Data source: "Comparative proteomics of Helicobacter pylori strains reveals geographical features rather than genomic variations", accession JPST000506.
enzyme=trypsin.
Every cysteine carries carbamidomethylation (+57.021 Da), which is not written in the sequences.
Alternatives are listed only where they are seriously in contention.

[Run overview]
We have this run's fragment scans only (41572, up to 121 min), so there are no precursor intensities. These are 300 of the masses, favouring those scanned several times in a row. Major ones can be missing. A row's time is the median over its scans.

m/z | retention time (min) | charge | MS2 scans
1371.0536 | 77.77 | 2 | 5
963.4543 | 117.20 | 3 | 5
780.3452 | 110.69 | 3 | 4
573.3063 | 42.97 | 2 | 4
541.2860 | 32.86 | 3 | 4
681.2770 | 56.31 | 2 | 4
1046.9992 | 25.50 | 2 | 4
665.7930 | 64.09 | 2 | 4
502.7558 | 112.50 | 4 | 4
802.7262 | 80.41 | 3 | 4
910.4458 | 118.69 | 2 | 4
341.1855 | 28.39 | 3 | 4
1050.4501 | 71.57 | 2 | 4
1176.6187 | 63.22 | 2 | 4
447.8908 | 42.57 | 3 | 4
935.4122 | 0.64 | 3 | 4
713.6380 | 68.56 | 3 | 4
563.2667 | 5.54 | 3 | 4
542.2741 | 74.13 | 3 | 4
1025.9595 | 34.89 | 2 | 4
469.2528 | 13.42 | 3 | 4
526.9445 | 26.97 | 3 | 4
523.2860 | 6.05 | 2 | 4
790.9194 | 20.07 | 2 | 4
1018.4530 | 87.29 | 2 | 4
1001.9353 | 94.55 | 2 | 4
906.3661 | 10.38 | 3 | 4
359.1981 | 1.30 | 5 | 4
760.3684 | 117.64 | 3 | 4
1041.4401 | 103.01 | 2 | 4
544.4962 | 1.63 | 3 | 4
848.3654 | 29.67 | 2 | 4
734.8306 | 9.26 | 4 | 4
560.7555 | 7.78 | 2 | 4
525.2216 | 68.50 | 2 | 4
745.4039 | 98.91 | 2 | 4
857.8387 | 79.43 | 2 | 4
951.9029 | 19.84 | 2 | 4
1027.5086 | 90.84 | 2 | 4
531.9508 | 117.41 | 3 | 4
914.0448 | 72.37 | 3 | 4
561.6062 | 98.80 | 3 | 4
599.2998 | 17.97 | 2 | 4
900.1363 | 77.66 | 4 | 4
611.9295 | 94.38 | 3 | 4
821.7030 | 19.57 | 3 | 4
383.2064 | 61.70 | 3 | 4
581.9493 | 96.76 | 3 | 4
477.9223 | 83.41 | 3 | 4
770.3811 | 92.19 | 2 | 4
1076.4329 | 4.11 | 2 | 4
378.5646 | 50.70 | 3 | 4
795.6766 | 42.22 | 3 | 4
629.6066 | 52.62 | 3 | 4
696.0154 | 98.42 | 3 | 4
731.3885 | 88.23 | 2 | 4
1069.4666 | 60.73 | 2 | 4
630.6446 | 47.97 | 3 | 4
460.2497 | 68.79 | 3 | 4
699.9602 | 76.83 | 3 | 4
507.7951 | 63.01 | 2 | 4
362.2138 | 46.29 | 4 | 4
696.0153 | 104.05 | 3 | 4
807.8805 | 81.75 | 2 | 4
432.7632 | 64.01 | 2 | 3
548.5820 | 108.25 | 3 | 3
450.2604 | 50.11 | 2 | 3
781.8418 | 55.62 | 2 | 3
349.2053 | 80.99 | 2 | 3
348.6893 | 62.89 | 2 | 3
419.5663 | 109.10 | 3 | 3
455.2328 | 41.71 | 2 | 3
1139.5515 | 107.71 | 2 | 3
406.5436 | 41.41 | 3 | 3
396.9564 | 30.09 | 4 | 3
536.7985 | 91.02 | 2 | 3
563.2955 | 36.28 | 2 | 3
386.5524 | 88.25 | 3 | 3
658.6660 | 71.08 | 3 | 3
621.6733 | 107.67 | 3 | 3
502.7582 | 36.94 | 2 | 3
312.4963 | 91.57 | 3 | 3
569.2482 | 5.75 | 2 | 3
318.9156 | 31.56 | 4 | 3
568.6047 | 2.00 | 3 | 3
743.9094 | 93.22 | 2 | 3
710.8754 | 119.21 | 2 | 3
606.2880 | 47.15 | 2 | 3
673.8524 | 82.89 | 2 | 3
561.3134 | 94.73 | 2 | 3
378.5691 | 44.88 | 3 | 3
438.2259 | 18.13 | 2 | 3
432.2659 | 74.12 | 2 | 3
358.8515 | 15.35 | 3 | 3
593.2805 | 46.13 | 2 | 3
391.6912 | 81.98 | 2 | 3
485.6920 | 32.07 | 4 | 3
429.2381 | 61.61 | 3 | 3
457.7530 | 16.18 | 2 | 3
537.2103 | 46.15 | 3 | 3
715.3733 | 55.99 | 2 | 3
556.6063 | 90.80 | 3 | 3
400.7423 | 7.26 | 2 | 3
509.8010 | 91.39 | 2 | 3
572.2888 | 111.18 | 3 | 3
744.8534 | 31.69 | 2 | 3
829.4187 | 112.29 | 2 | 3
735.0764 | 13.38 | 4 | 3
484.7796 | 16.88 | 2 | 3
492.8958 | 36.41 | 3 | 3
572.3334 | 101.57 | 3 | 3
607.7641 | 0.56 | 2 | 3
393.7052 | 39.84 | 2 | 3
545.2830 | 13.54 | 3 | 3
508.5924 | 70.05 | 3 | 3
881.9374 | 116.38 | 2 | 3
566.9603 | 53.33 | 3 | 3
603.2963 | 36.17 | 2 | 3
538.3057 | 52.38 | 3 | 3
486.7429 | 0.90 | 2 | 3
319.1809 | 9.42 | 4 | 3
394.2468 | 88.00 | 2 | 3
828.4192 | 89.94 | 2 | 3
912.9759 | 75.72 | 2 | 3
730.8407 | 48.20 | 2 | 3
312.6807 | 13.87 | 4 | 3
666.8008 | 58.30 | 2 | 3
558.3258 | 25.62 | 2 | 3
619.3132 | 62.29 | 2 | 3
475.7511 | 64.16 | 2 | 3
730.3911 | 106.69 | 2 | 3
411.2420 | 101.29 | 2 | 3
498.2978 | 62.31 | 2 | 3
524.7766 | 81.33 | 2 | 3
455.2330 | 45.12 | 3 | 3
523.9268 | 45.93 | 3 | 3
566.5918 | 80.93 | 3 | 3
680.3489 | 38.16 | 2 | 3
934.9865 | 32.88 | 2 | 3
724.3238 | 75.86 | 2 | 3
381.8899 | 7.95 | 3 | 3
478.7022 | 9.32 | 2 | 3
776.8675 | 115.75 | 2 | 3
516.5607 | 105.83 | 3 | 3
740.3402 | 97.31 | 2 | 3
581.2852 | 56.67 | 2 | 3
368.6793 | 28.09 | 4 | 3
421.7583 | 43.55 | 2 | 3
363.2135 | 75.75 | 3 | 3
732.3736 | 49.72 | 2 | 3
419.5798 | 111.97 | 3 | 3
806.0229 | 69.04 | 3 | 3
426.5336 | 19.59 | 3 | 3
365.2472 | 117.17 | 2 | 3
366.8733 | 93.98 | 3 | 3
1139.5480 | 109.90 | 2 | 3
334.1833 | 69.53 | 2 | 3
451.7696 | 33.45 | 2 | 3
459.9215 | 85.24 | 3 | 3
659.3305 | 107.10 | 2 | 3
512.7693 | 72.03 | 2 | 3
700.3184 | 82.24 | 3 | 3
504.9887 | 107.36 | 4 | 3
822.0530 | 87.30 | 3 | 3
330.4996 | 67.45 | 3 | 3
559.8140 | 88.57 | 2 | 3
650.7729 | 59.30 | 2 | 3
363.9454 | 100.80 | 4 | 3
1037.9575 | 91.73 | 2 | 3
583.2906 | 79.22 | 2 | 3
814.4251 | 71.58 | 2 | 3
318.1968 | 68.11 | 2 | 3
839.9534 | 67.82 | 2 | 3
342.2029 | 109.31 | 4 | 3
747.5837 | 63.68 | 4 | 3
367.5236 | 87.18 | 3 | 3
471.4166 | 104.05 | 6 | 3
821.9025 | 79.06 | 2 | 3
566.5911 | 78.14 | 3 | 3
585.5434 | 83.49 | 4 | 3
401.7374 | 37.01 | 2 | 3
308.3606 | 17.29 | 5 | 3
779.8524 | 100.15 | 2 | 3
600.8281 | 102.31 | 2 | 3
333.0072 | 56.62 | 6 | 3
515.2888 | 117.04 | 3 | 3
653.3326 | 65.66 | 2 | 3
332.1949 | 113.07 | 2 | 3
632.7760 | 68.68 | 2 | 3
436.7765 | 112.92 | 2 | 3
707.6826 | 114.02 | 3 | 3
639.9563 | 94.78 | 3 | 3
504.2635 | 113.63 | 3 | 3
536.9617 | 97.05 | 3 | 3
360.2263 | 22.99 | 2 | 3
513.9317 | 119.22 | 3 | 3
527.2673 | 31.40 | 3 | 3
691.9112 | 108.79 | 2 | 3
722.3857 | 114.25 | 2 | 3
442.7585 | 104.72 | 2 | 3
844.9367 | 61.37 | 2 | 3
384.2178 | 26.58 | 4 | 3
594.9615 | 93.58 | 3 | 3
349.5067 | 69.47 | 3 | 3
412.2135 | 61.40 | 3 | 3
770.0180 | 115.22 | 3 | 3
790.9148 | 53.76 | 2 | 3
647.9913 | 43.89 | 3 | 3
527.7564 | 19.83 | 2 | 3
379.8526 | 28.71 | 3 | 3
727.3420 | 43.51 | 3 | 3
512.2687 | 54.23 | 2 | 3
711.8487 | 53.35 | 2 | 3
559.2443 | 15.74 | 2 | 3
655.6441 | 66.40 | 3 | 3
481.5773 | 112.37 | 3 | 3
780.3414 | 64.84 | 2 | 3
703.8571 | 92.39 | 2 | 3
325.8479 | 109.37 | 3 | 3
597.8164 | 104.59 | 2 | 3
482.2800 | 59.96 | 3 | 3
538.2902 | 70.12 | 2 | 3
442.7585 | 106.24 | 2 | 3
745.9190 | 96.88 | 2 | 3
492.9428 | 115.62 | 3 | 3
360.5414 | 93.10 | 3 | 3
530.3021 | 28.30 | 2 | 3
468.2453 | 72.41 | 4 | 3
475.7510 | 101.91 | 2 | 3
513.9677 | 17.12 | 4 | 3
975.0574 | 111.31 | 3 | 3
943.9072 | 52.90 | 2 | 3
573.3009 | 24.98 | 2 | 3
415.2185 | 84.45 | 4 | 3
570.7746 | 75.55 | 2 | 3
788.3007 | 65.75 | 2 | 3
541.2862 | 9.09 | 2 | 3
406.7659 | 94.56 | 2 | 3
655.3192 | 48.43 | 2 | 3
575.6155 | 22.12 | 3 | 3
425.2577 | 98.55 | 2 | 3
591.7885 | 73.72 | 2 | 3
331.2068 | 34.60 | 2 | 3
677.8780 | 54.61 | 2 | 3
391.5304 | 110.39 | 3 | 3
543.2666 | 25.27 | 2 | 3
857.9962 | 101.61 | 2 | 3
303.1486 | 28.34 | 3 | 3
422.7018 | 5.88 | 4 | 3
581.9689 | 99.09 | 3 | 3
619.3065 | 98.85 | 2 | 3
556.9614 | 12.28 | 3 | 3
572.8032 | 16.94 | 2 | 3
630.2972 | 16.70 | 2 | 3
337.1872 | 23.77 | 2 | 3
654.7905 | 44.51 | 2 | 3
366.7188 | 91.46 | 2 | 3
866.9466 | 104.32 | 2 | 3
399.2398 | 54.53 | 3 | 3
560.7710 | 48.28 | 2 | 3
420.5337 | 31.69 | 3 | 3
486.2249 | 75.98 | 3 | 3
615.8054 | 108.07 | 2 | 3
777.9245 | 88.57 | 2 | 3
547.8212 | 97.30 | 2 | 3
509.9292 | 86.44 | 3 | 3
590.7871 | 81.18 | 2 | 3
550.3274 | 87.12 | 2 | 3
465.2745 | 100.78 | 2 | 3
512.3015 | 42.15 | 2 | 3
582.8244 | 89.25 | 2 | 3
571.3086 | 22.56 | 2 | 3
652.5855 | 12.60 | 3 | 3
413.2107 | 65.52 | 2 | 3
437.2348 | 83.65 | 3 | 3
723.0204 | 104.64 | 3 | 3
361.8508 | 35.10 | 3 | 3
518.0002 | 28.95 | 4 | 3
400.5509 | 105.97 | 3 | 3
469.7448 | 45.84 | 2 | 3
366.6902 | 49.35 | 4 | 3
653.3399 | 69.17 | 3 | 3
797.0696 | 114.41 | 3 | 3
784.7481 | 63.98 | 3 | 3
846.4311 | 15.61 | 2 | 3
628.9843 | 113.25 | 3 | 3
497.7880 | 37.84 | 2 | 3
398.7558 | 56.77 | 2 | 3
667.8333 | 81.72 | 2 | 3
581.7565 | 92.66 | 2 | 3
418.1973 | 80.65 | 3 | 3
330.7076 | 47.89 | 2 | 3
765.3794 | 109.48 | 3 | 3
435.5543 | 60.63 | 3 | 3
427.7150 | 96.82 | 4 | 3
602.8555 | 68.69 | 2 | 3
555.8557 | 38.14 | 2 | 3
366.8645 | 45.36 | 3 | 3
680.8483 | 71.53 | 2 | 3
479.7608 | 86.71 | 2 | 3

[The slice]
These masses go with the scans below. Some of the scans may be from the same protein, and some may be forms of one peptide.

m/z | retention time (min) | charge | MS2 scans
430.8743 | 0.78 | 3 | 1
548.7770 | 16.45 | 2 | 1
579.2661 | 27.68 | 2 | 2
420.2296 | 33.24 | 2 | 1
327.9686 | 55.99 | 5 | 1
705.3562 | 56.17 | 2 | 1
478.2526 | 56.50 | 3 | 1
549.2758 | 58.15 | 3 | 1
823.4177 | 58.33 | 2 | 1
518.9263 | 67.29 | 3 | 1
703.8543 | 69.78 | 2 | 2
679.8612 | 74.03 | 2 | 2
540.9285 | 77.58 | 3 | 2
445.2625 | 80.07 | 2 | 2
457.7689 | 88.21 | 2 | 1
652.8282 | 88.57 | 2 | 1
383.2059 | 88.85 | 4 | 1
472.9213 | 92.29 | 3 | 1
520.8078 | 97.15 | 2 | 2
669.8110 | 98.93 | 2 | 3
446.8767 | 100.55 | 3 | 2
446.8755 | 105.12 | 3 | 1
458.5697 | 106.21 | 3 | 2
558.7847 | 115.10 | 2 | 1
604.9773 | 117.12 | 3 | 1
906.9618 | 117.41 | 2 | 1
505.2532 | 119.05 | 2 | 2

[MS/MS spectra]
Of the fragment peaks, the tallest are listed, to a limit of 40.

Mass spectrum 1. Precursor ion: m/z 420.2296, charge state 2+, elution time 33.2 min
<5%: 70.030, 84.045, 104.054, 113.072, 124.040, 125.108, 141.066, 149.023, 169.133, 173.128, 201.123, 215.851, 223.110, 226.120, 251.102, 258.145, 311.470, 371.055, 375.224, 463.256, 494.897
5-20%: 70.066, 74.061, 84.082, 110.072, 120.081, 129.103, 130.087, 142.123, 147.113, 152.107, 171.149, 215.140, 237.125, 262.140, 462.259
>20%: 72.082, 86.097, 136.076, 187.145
Peptide: LTYSLDK (fairly high)
From: Flagellar hook protein FlgE (HGK51_04410, A0ABD7CCG7)
What each peak is: Imm-T = 74.06, Imm-K-NH3 = 84.08, Imm-L/I = 86.10, y1-H2O = 129.10, y1-NH3 = 130.09, Imm-Y = 136.08, y1 = 147.11, internal SL-CO = 173.13, a2 = 187.15, internal SL = 201.12, b2 = 215.14, internal YS-CO = 223.11, internal YS = 251.10, y2 = 262.14, y3 = 375.22, y4 = 462.26

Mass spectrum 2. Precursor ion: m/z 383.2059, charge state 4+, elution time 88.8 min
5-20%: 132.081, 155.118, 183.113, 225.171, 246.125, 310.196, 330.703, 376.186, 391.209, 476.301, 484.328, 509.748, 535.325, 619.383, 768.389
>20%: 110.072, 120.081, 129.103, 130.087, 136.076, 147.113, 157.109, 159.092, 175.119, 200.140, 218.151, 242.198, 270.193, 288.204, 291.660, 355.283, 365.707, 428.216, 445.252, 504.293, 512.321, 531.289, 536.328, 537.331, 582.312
Peptide: RLLEYSWHGNVR (high)
From: a variant or close relative of Transcriptional regulatory protein FlgR (flgR, O25408)
What each peak is: Imm-H = 110.07, Imm-Y = 136.08, y1-H2O = 157.11, Imm-W = 159.09, y1 = 175.12, a2 = 242.20, b2 = 270.19, y5(2+) = 291.66, a3 = 355.28, y6-NH3(2+) = 376.19, y7(2+) = 428.22, y4 = 445.25, a4 = 484.33, y8(2+) = 509.75, b4 = 512.32, y5 = 582.31, y6 = 768.39

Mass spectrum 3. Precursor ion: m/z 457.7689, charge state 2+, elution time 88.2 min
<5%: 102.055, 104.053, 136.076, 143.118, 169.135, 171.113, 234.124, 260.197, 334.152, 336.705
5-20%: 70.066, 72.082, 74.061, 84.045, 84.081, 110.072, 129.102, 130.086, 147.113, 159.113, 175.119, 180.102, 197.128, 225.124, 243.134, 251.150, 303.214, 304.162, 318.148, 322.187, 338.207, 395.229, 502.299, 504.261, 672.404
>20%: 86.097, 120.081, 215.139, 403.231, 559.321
Peptide: ELLGVVER (high)
From: Transcriptional regulatory protein FlgR (flgR, O25408)
What each peak is: Imm-V = 72.08, Imm-E-H2O = 84.05, Imm-L/I = 86.10, a1 = 102.06, internal LG-CO = 143.12, internal LG = 171.11, y1 = 175.12, a2 = 215.14, b2-H2O = 225.12, b2 = 243.13, y2 = 304.16, y6(2+) = 336.71, b3-H2O = 338.21, b4-H2O = 395.23, y3 = 403.23, y4 = 502.30, y5 = 559.32, y6 = 672.40

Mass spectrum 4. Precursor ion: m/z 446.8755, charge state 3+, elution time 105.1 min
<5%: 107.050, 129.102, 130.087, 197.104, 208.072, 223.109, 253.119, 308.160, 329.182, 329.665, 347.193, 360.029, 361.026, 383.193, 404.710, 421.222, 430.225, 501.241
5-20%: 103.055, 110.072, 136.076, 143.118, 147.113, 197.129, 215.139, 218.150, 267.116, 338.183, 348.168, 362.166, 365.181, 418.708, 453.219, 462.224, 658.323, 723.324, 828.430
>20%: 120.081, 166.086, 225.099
Peptide: SHLM(ox)THISYSF (high)
From: Outer membrane beta-barrel protein HofC (EC574_07940, A0A438TN65)
What each peak is: Imm-H = 110.07, Imm-F = 120.08, Imm-Y = 136.08, y1 = 166.09, a2 = 197.10, b2 = 225.10, y2 = 253.12, b3 = 338.18, b6(2+) = 362.17, b7(2+) = 418.71, b4-CH4SO = 421.22, b8-H2O(2+) = 453.22, b8(2+) = 462.22, b6 = 723.32

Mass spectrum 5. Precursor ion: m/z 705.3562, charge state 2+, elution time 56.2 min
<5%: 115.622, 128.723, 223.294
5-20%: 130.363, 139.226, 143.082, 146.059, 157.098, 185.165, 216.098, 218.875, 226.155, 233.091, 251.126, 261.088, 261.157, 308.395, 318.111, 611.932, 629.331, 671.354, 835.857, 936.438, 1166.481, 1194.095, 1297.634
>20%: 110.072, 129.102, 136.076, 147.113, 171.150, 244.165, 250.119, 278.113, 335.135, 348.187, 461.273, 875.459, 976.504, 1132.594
Peptide: NYGVTGSGNVLSNK (high)
From: Flagellar hook protein FlgE (HGK51_04410, A0ABD7CCG7)
What each peak is: y1-H2O = 129.10, Imm-Y = 136.08, y1 = 147.11, internal GV = 157.10, a2 = 250.12, b2-NH3 = 261.09, y2 = 261.16, b2 = 278.11, b3-NH3 = 318.11, b3 = 335.14, y3 = 348.19, y4 = 461.27, y9 = 875.46, y10 = 976.50, y12 = 1132.59

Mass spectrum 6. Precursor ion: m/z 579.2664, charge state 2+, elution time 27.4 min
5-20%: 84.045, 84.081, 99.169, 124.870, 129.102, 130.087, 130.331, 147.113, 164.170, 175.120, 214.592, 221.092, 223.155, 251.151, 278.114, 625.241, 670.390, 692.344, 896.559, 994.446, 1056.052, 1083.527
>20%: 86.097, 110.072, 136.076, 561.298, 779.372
Peptide: YGGTSMGSIER (high)
From: Aspartokinase (lysC, O25827)
What each peak is: Imm-E-H2O = 84.05, Imm-L/I = 86.10, Imm-Y = 136.08, y1 = 175.12, b2 = 221.09, b3 = 278.11, y5 = 561.30, y6 = 692.34, y7 = 779.37

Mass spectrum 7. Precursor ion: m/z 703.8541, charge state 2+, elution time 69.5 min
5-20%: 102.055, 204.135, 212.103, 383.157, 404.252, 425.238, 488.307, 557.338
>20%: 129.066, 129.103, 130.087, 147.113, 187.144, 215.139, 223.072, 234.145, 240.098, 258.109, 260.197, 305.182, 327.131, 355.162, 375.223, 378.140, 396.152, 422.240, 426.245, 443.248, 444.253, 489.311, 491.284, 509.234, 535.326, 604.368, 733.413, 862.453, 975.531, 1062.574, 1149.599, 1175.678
Peptide: EQSSIEEISVASK (high)
From: a variant or close relative of Peptide chain release factor 1 (prfA, P55998)
What each peak is: a1 = 102.06, y1-H2O = 129.10, y1-NH3 = 130.09, y1 = 147.11, y2 = 234.15, b2-H2O = 240.10, b2 = 258.11, y3 = 305.18, b3-H2O = 327.13, y4 = 404.25, y5 = 491.28, y6 = 604.37, y7 = 733.41, y8 = 862.45, y9 = 975.53, y10 = 1062.57, y11 = 1149.60

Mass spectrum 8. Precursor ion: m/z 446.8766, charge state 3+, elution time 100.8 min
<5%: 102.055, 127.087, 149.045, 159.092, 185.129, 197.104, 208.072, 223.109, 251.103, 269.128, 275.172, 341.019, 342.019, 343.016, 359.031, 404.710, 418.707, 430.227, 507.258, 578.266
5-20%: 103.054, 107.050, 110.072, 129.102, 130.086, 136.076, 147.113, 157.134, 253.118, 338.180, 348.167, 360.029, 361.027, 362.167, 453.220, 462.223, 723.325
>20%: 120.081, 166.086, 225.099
Same precursor as scan 4, but 4 min earlier. Shared peaks include scan 4's b2, b3, b6, b6(2+), b7(2+), b8(2+), y1 and y2.
Peptide: SHLM(ox)THISYSF (high)
From: Outer membrane beta-barrel protein HofC (EC574_07940, A0A438TN65)
What each peak is: Imm-H = 110.07, Imm-F = 120.08, Imm-Y = 136.08, y1 = 166.09, a2 = 197.10, internal SY-CO = 223.11, b2 = 225.10, internal SY = 251.10, y2 = 253.12, b3 = 338.18, b6(2+) = 362.17, b7(2+) = 418.71, b8-H2O(2+) = 453.22, b8(2+) = 462.22, b10-H2O(2+) = 578.27, b6 = 723.33

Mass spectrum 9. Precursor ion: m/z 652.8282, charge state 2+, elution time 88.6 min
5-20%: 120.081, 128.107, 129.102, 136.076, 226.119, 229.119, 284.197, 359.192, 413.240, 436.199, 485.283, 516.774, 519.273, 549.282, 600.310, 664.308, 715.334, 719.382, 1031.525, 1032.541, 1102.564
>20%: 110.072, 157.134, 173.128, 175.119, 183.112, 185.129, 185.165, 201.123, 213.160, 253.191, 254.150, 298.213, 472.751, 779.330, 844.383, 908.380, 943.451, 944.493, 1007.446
Peptide: IAIVEDDINM(ox)R (high)
From: Transcriptional regulatory protein FlgR (flgR, O25408)
What each peak is: a2 = 157.13, y1 = 175.12, b2 = 185.13, internal IV-CO = 185.17, internal IV = 213.16, internal VE = 229.12, internal AIV = 284.20, b3 = 298.21, internal AIVE = 413.24, y3 = 436.20, y4-CH4SO = 485.28, y4 = 549.28, y5-CH4SO = 600.31, y5 = 664.31, y6-CH4SO = 715.33, y6 = 779.33, y7-CH4SO = 844.38, y7 = 908.38, y8-CH4SO = 943.45, y8 = 1007.45
Likely co-fragmented peptide: VTASPQSLCALR [z=2] - b2 = 201.12, b4 = 359.19, y4 = 519.27, y6 = 719.38, y8 = 944.49, y9 = 1031.53, y10 = 1102.56

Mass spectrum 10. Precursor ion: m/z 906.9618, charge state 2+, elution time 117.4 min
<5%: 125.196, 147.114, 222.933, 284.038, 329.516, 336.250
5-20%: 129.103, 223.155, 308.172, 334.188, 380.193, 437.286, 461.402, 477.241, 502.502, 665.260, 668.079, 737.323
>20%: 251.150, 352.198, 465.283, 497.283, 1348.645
Peptide: ITHLPTNISVSMQDEK (fairly high)
From: Peptide chain release factor 1 (prfA, P55998)
What each peak is: y1-H2O = 129.10, y1 = 147.11, internal HL-CO = 223.16, internal HL = 251.15, b3-H2O = 334.19, b3 = 352.20, a4 = 437.29, b4 = 465.28, y6 = 737.32, y12 = 1348.65

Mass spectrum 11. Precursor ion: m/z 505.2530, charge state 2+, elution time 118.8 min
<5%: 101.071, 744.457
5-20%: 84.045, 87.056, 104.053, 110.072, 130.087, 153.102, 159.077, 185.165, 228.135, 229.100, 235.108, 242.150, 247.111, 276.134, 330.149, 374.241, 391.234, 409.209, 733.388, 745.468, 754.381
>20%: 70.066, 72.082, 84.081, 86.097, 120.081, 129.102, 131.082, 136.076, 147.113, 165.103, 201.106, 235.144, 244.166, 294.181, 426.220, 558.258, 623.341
Peptide: SAPMTLDFK (high)
From: Flagellar hook protein FlgE (HGK51_04410, A0ABD7CCG7)
What each peak is: Imm-P = 70.07, Imm-K-NH3 = 84.08, Imm-L/I = 86.10, Imm-M = 104.05, Imm-F = 120.08, y1-H2O = 129.10, y1-NH3 = 130.09, a2 = 131.08, y1 = 147.11, b2 = 159.08, internal PM-CO = 201.11, a3 = 228.14, internal PM = 229.10, y2 = 294.18, internal PMT = 330.15, y3 = 409.21, y7(2+) = 426.22, internal PMTLD = 558.26, y5 = 623.34, y6 = 754.38

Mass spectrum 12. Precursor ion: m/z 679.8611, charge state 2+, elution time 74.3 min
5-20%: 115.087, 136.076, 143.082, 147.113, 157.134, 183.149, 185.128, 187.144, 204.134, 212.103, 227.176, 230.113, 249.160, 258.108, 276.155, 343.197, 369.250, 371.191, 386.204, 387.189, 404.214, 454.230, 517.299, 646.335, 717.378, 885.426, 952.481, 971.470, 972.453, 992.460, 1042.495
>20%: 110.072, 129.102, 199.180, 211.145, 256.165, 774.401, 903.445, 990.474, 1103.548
Peptide: AAILSEGAEIQEK (high)
From: a variant or close relative of Transcriptional regulatory protein FlgR (flgR, O25408)
What each peak is: a2 = 115.09, y1-H2O = 129.10, b2 = 143.08, y1 = 147.11, internal AI-CO = 157.13, internal AI = 185.13, internal IL-CO = 199.18, internal IL = 227.18, internal QE-CO = 230.11, b3 = 256.17, internal QE = 258.11, y2 = 276.16, b4 = 369.25, internal EIQ = 371.19, y3-H2O = 386.20, y3-NH3 = 387.19, y3 = 404.21, y4 = 517.30, y5 = 646.34, y6 = 717.38, y7 = 774.40, y8-H2O = 885.43, y8 = 903.45, y9 = 990.47

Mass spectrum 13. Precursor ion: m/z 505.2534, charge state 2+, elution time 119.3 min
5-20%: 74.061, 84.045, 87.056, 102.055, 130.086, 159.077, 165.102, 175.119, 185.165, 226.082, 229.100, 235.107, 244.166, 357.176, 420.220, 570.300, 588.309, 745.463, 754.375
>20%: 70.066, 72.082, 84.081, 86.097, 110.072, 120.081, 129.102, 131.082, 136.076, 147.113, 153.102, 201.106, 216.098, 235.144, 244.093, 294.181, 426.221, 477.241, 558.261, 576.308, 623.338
The same precursor as scan 11. Recurring here: that scan's b2, y1, y2, y5, y6 and y7(2+).
Peptide: SAPMTLDFK (high)
From: Flagellar hook protein FlgE (HGK51_04410, A0ABD7CCG7)
What each peak is: Imm-P = 70.07, Imm-T = 74.06, Imm-K-NH3 = 84.08, Imm-L/I = 86.10, Imm-F = 120.08, y1-H2O = 129.10, y1-NH3 = 130.09, a2 = 131.08, y1 = 147.11, b2 = 159.08, internal PM-CO = 201.11, internal PM = 229.10, y2 = 294.18, y7(2+) = 426.22, internal PMTLD = 558.26, y5 = 623.34, y6 = 754.38

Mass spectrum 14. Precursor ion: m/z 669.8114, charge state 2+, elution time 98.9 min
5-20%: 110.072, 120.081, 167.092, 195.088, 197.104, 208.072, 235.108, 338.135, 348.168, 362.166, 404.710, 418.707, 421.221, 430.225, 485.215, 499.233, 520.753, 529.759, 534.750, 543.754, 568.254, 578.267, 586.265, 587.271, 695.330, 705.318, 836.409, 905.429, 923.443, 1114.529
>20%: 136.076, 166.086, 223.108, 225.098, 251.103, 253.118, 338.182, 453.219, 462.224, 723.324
Same neutral mass as scan 8, in a different charge state, but 2 min earlier. Recurring here: scan 8's b2, b3, b6, b6(2+), b7(2+), b8(2+), y1 and y2.
Peptide: SHLM(ox)THISYSF (high)
From: Outer membrane beta-barrel protein HofC (EC574_07940, A0A438TN65)
What each peak is: Imm-H = 110.07, Imm-F = 120.08, Imm-Y = 136.08, y1 = 166.09, a2 = 197.10, internal SY-CO = 223.11, b2 = 225.10, y2-H2O = 235.11, internal SY = 251.10, y2 = 253.12, internal SYS = 338.14, b3 = 338.18, b6(2+) = 362.17, b7(2+) = 418.71, b4-CH4SO = 421.22, b8-H2O(2+) = 453.22, b8(2+) = 462.22, b4 = 485.22, internal HLM(ox)T = 499.23, b9-H2O(2+) = 534.75, b9(2+) = 543.75, b5-H2O = 568.25, b10-H2O(2+) = 578.27, b5 = 586.27, b10(2+) = 587.27, a6 = 695.33, b6-H2O = 705.32, b6 = 723.32, b7 = 836.41, b8-H2O = 905.43, b8 = 923.44, y9 = 1114.53

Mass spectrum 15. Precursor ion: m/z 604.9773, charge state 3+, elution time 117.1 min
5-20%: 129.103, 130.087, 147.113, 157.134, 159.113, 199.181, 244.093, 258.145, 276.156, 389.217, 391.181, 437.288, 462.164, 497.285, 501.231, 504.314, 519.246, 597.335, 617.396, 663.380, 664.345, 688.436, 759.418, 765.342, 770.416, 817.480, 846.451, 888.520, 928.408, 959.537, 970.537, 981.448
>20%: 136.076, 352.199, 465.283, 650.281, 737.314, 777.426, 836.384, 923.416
The same neutral mass as scan 10, at another charge and at about the same time. Shared peaks include scan 10's b3, b4, y1 and y6.
Peptide: ITHLPTNISVSMQDEK (high)
From: Peptide chain release factor 1 (prfA, P55998)
What each peak is: y1-H2O = 129.10, y1-NH3 = 130.09, y1 = 147.11, internal QD = 244.09, y2-H2O = 258.15, y2 = 276.16, b3 = 352.20, b7(2+) = 389.22, y3 = 391.18, a4 = 437.29, internal SMQD = 462.16, b4 = 465.28, y4-H2O = 501.23, y4 = 519.25, y5 = 650.28, b6 = 663.38, y6 = 737.31, b7-H2O = 759.42, b7 = 777.43, y7 = 836.38, y8 = 923.42, b9-H2O = 959.54

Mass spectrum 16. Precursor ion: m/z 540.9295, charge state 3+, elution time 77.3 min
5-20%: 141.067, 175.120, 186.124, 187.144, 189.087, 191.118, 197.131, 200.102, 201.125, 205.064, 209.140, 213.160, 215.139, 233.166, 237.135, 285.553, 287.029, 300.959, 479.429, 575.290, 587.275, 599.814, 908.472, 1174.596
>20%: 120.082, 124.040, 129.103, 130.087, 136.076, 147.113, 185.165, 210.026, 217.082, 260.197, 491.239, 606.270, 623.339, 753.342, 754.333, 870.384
Peptide: not identified

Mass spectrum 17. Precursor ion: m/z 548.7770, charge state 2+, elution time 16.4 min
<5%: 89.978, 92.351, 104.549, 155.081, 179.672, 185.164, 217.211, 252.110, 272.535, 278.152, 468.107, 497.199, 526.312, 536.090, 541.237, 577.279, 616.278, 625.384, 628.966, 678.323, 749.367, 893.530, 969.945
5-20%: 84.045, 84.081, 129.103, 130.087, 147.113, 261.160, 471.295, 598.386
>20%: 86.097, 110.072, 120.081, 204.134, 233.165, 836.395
Peptide: FISATNANMK (high)
From: Transcriptional regulatory protein FlgR (flgR, O25408)
What each peak is: Imm-K-NH3 = 84.08, Imm-L/I = 86.10, Imm-F = 120.08, y1-H2O = 129.10, y1-NH3 = 130.09, y1 = 147.11, a2 = 233.17, b2 = 261.16, y2 = 278.15, y5 = 577.28, y6 = 678.32, y7 = 749.37, y8 = 836.40

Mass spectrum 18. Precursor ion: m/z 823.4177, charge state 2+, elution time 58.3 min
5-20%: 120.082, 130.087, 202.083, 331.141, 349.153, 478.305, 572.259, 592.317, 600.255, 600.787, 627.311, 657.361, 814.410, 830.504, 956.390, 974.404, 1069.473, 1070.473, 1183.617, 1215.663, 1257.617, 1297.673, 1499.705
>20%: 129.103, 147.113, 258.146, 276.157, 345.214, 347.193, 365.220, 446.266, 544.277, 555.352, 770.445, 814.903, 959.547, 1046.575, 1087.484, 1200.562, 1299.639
Peptide: NSFNHSEGTLIVAEK (fairly high)
From: Aspartokinase (lysC, O25827)
What each peak is: Imm-F = 120.08, y1-H2O = 129.10, y1-NH3 = 130.09, y1 = 147.11, b2 = 202.08, y2-H2O = 258.15, y2 = 276.16, b3-H2O = 331.14, y3 = 347.19, b3 = 349.15, y4 = 446.27, a5 = 572.26, y11(2+) = 592.32, b5 = 600.26, b11(2+) = 600.79, precursor-H2O(2+) = 814.41, precursor-NH3(2+) = 814.90, y8 = 830.50, b9-H2O = 956.39, y9 = 959.55, b9 = 974.40, y10 = 1046.58, b10-H2O = 1069.47, b10-NH3 = 1070.47, b10 = 1087.48, b11 = 1200.56, y12 = 1297.67, b12 = 1299.64, b14 = 1499.71

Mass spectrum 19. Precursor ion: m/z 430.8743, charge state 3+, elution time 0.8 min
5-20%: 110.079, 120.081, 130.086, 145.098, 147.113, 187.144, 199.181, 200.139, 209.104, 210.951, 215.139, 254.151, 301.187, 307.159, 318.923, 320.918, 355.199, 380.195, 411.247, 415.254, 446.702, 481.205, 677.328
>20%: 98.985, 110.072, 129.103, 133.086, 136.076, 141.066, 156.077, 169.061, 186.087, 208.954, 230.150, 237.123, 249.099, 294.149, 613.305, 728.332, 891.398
Peptide: ANLTYDSDRVH (high)
From: Outer membrane beta-barrel protein HofC (EC574_07940, A0A438TN65)
What each peak is: Imm-H = 110.07, Imm-Y = 136.08, y1 = 156.08, b2-NH3 = 169.06, b2 = 186.09, internal LT-CO = 187.14, internal LT = 215.14, y5(2+) = 307.16, y3 = 411.25, y5 = 613.31, y6 = 728.33, y7 = 891.40

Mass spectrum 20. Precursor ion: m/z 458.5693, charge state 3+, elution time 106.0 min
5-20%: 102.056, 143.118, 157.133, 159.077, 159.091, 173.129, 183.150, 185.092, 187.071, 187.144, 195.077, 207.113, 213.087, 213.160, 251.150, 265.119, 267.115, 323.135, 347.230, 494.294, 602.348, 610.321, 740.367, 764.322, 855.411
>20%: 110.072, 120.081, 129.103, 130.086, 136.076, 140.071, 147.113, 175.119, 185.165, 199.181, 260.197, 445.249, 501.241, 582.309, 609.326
Relative to scan 2, this peptide measures about 156.11 Da lighter. The peaks in common include scan 2's y1, y4 and y5.
Peptide: LLEYSWHGNVR (fairly high)
From: Transcriptional regulatory protein FlgR (flgR, O25408)
What each peak is: Imm-E = 102.06, Imm-H = 110.07, Imm-Y = 136.08, Imm-W = 159.09, y1 = 175.12, a2 = 199.18, y4 = 445.25, y8-NH3(2+) = 501.24, y5 = 582.31, y7 = 855.41
Likely co-fragmented peptide: ETQEM(ox)MDFSIK [z=3] - y1 = 147.11, y2 = 260.20, y3 = 347.23, y4 = 494.29, y5 = 609.33, y6 = 740.37

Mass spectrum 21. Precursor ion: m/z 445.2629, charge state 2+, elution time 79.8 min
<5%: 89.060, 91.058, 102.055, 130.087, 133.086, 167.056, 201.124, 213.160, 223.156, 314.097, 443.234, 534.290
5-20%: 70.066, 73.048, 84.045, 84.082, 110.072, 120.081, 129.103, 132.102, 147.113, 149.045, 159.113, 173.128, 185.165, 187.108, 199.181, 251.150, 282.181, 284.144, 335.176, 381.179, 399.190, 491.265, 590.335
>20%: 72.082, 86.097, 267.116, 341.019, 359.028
Peptide: VSIVGVGMK (high)
From: Aspartokinase (lysC, O25827)
What each peak is: Imm-V = 72.08, Imm-K-NH3 = 84.08, Imm-L/I = 86.10, y1-H2O = 129.10, y1-NH3 = 130.09, y1 = 147.11, a2 = 159.11, internal SI-CO = 173.13, internal IV-CO = 185.17, b2 = 187.11, internal SI = 201.12, internal IV = 213.16, b3-H2O = 282.18, y3 = 335.18, y5 = 491.27, y6 = 590.34

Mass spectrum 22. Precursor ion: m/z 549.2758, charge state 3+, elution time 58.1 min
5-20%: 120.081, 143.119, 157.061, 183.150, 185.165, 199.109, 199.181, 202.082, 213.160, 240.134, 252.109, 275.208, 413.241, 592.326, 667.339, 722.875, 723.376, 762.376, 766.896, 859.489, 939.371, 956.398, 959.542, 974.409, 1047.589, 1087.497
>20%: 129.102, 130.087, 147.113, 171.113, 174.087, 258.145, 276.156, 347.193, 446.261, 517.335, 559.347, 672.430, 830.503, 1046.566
The same neutral mass as scan 18, in a different charge state and at about the same time. The peaks in common include scan 18's y1, y2, y3, y4, y8, y9, y10 and y11(2+).
Peptide: NSFNHSEGTLIVAEK (high)
From: Aspartokinase (lysC, O25827)
What each peak is: Imm-F = 120.08, y1-H2O = 129.10, y1-NH3 = 130.09, internal VA-CO = 143.12, y1 = 147.11, internal VA = 171.11, a2 = 174.09, internal IV-CO = 185.17, b2 = 202.08, internal IV = 213.16, internal NH = 252.11, y2-H2O = 258.15, y2 = 276.16, y3 = 347.19, internal IVAE = 413.24, y4 = 446.26, y5 = 559.35, y11(2+) = 592.33, y6 = 672.43, y13(2+) = 722.88, y13(2+) 13C = 723.38, y8 = 830.50, y9 = 959.54, y10 = 1046.57

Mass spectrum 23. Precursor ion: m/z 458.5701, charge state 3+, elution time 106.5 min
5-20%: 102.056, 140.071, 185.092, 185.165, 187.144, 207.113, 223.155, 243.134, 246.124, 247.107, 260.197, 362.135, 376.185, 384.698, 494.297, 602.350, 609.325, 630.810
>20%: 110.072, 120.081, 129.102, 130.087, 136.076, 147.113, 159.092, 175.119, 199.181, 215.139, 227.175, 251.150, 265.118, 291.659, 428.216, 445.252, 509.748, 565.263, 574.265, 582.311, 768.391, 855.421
The same precursor as scan 20. Recurring here: that scan's y1, y4, y5 and y7.
Peptide: LLEYSWHGNVR (high)
From: Transcriptional regulatory protein FlgR (flgR, O25408)
What each peak is: Imm-E = 102.06, Imm-H = 110.07, Imm-Y = 136.08, Imm-W = 159.09, y1 = 175.12, a2 = 199.18, internal LE-CO = 215.14, b2 = 227.18, internal LE = 243.13, y5(2+) = 291.66, y6-NH3(2+) = 376.19, y6(2+) = 384.70, y7(2+) = 428.22, y4 = 445.25, y8(2+) = 509.75, y9-H2O(2+) = 565.26, y9(2+) = 574.27, y5 = 582.31, y10(2+) = 630.81, y6 = 768.39, y7 = 855.42

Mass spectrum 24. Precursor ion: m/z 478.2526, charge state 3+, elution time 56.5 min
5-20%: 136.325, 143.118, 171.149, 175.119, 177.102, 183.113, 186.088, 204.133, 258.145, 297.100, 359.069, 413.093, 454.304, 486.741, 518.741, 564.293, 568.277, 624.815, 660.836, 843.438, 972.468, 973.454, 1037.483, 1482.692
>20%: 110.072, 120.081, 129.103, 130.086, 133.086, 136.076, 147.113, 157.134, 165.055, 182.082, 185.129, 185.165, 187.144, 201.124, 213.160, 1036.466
Relative to scan 9, the neutral mass is about 128.09 Da heavier. The peaks in common include scan 9's b2. Shifted by that mass: scan 9's y3 to 564.29 (y4 here), y7 to 1036.47 (y8 here).
Peptide: IAIVEDDINM(ox)RK (fairly high)
From: Transcriptional regulatory protein FlgR (flgR, O25408)
What each peak is: y1-H2O = 129.10, y1-NH3 = 130.09, y1 = 147.11, a2 = 157.13, b2 = 185.13, y8-CH4SO(2+) = 486.74, y8(2+) = 518.74, y4 = 564.29, y9(2+) = 568.28, y10(2+) = 624.82, y7-CH4SO = 843.44, y8 = 1036.47

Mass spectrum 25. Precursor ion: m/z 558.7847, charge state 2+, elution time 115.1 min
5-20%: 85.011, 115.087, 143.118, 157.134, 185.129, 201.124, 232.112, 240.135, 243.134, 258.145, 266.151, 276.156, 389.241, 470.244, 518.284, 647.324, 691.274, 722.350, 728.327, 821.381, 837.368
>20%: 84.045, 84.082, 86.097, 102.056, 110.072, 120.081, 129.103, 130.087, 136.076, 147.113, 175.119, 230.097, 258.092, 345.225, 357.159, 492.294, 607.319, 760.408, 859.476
Peptide: PCVLEEIEK (low); PCVLEELEK (low)
The I/L forms fit the peaks equally well.
From: 3-deoxy-manno-octulosonate cytidylyltransferase (kdsB, O25016)
What each peak is, taking the likeliest candidate: Imm-E-H2O = 84.05, Imm-K-NH3 = 84.08, Imm-L/I = 86.10, Imm-E = 102.06, y1-H2O = 129.10, y1-NH3 = 130.09, y1 = 147.11, a2 = 230.10, internal LE = 243.13, b2 = 258.09, y2-H2O = 258.15, y2 = 276.16, b3 = 357.16, y3 = 389.24, b4 = 470.24, y4 = 518.28, y5 = 647.32, b6 = 728.33, y6 = 760.41, y7 = 859.48

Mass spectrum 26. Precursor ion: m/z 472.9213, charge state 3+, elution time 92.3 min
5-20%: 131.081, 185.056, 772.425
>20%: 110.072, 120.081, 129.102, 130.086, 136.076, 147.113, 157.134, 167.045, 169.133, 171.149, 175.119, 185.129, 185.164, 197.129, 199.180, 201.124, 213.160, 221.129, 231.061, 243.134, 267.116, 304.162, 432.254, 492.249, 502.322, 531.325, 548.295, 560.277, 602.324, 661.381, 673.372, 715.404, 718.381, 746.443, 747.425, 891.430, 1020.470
Compared with scan 24, the neutral mass is about 15.99 Da lighter. Recurring here: that scan's b2 and y1. Moved by the same mass, divided by the ion's charge: scan 24's y4 to 548.30, y8 to 1020.47, y9(2+) to 560.28.
Peptide: IAIVEDDINMRK (high)
From: Transcriptional regulatory protein FlgR (flgR, O25408)
What each peak is: y1-H2O = 129.10, y1-NH3 = 130.09, y1 = 147.11, a2 = 157.13, b2 = 185.13, y4 = 548.30, y9(2+) = 560.28, y5 = 661.38, y7 = 891.43, y8 = 1020.47

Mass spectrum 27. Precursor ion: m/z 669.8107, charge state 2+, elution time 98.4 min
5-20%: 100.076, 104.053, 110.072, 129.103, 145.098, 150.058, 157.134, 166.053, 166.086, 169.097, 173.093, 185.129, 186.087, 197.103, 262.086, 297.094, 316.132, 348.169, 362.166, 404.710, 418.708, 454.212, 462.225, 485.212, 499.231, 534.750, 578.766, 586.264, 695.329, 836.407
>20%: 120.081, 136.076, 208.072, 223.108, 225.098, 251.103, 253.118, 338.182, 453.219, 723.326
Same neutral mass as scan 8, in a different charge state, but 2 min earlier. Shared peaks include scan 8's b2, b3, b6, b6(2+), b7(2+), b8(2+), y1 and y2.
Peptide: SHLM(ox)THISYSF (high)
From: Outer membrane beta-barrel protein HofC (EC574_07940, A0A438TN65)
What each peak is: Imm-M = 104.05, Imm-H = 110.07, Imm-F = 120.08, Imm-Y = 136.08, y1 = 166.09, a2 = 197.10, internal SY-CO = 223.11, b2 = 225.10, internal SY = 251.10, y2 = 253.12, b3 = 338.18, b6(2+) = 362.17, b7(2+) = 418.71, b8-H2O(2+) = 453.22, b8(2+) = 462.23, internal HLM(ox)T = 499.23, b9-H2O(2+) = 534.75, b5 = 586.26, a6 = 695.33, b6 = 723.33, b7 = 836.41

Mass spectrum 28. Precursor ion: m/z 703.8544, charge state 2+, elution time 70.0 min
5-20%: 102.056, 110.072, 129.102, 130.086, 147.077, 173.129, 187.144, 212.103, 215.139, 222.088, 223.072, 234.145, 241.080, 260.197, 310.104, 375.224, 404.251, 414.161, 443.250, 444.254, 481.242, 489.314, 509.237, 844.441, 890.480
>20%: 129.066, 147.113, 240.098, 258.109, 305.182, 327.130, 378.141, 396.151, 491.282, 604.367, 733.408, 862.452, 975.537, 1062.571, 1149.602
Same precursor as scan 7. Recurring here: that scan's y4, y5, y6, y7, y8, y9, y10 and y11.
Peptide: EQSSIEEISVASK (high)
From: a variant or close relative of Peptide chain release factor 1 (prfA, P55998)
What each peak is: a1 = 102.06, y1-H2O = 129.10, y1-NH3 = 130.09, y1 = 147.11, y2 = 234.15, b2-H2O = 240.10, b2-NH3 = 241.08, b2 = 258.11, y3 = 305.18, b3-H2O = 327.13, y4 = 404.25, b4-H2O = 414.16, y5 = 491.28, y6 = 604.37, y7 = 733.41, y8-H2O = 844.44, y8 = 862.45, y9 = 975.54, y10 = 1062.57, y11 = 1149.60

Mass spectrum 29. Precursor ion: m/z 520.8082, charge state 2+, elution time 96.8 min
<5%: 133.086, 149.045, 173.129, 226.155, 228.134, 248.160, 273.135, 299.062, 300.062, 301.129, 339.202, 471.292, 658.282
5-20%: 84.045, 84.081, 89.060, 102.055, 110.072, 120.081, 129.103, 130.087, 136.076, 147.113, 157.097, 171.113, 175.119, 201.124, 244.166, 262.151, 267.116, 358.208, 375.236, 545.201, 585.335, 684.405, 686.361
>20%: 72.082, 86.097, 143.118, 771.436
Peptide: VGISVNLNPK (high)
From: Flagellar hook protein FlgE (HGK51_04410, A0ABD7CCG7)
What each peak is: Imm-V = 72.08, Imm-K-NH3 = 84.08, Imm-L/I = 86.10, a2 = 129.10, y1-NH3 = 130.09, internal GI-CO = 143.12, y1 = 147.11, b2 = 157.10, internal GI = 171.11, internal IS-CO = 173.13, internal IS = 201.12, y2-H2O = 226.16, internal NL = 228.13, y2 = 244.17, b4-H2O = 339.20, y3 = 358.21, y4 = 471.29, y5 = 585.34, y6 = 684.41, y7 = 771.44

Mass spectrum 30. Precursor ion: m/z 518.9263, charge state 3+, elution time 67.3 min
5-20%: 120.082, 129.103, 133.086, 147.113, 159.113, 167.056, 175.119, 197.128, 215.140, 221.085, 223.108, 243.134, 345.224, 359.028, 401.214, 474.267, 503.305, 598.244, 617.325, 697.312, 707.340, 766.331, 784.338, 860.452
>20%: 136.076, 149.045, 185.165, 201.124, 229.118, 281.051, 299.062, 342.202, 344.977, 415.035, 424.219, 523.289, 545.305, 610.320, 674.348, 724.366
Peptide: VEIVSSSENSVGGYK (high)
From: Peptide chain release factor 1 (prfA, P55998)
What each peak is: y1-H2O = 129.10, Imm-Y = 136.08, y1 = 147.11, a2 = 201.12, b2 = 229.12, b3 = 342.20, y4 = 424.22, y5 = 523.29, y6 = 610.32, y7-NH3 = 707.34, y7 = 724.37

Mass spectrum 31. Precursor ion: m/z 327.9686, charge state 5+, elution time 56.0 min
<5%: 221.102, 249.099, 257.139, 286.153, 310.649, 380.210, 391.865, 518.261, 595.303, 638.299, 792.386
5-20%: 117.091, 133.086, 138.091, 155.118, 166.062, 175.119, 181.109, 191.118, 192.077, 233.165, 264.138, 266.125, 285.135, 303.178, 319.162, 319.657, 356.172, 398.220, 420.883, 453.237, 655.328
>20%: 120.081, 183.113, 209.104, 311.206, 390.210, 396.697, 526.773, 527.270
Peptide: EVFAHFIHQHSQR (high)
From: Transcriptional regulatory protein FlgR (flgR, O25408)
What each peak is: Imm-F = 120.08, y1 = 175.12, internal AH-CO = 181.11, internal AH = 209.10, internal HF-CO = 257.14, y4(2+) = 264.14, internal HQ = 266.13, internal HF = 285.14, y2-NH3 = 286.15, y2 = 303.18, y5-H2O(2+) = 319.16, y5-NH3(2+) = 319.66, internal FAH = 356.17, y3 = 390.21, y6(2+) = 396.70, internal HFI = 398.22, y10(3+) = 420.88, y7(2+) = 453.24, y8-NH3(2+) = 518.26, y8(2+) = 526.77, y4 = 527.27, y9(2+) = 595.30, y5-NH3 = 638.30, y5 = 655.33, y6 = 792.39

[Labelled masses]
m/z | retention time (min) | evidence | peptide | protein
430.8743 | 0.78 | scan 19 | ANLTYDSDRVH | Outer membrane beta-barrel protein HofC (A0A438TN65)
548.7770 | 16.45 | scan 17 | FISATNANMK | flgR
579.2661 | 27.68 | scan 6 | YGGTSMGSIER | lysC
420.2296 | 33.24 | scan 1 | LTYSLDK | Flagellar hook protein FlgE (A0ABD7CCG7)
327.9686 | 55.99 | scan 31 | EVFAHFIHQHSQR | flgR
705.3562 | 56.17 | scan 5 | NYGVTGSGNVLSNK | Flagellar hook protein FlgE (A0ABD7CCG7)
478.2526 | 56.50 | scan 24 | IAIVEDDINM(ox)RK | flgR
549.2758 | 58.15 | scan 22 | NSFNHSEGTLIVAEK | lysC
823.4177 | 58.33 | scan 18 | NSFNHSEGTLIVAEK | lysC
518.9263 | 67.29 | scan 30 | VEIVSSSENSVGGYK | prfA
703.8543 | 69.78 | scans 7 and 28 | EQSSIEEISVASK | a variant or close relative of prfA
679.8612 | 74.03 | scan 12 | AAILSEGAEIQEK | a variant or close relative of flgR
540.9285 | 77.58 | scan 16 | unassigned | -
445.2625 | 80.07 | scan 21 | VSIVGVGMK | lysC
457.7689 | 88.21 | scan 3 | ELLGVVER | flgR
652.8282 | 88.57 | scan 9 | IAIVEDDINM(ox)R | flgR
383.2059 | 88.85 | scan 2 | RLLEYSWHGNVR | a variant or close relative of flgR
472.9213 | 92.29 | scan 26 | IAIVEDDINMRK | flgR
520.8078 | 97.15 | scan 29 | VGISVNLNPK | Flagellar hook protein FlgE (A0ABD7CCG7)
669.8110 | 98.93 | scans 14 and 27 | SHLM(ox)THISYSF | Outer membrane beta-barrel protein HofC (A0A438TN65)
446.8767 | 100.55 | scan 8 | SHLM(ox)THISYSF | Outer membrane beta-barrel protein HofC (A0A438TN65)
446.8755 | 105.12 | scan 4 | SHLM(ox)THISYSF | Outer membrane beta-barrel protein HofC (A0A438TN65)
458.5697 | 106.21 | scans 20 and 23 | LLEYSWHGNVR | flgR
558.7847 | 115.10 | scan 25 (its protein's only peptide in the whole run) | PCVLEEIEK (I or L uncertain) | kdsB (rests on one peptide)
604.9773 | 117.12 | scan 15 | ITHLPTNISVSMQDEK | prfA
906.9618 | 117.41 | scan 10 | ITHLPTNISVSMQDEK | prfA
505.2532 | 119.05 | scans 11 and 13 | SAPMTLDFK | Flagellar hook protein FlgE (A0ABD7CCG7)

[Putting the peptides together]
- Scans 1, 5, 11, 13 and 29: 4 peptides of Flagellar hook protein FlgE (HGK51_04410, A0ABD7CCG7). These scans cover residues 63-76, 193-202, 432-440 and 444-450 of its 605 residues.
- Scans 2, 3, 9, 12, 17, 20, 23, 24, 26 and 31: 8 peptides of Transcriptional regulatory protein FlgR (flgR, O25408) or of its close relatives.
- Scans 4, 8, 14, 19 and 27: 2 peptides of Outer membrane beta-barrel protein HofC (EC574_07940, A0A438TN65). These scans cover residues 179-189 and 518-528 of its 528 residues.
- Scans 6, 18, 21 and 22: 3 peptides of Aspartokinase (lysC, O25827). These scans cover residues 7-17, 229-243 and 343-351 of its 405 residues.
- Scans 7, 10, 15, 28 and 30: 3 peptides of Peptide chain release factor 1 (prfA, P55998) or of its close relatives.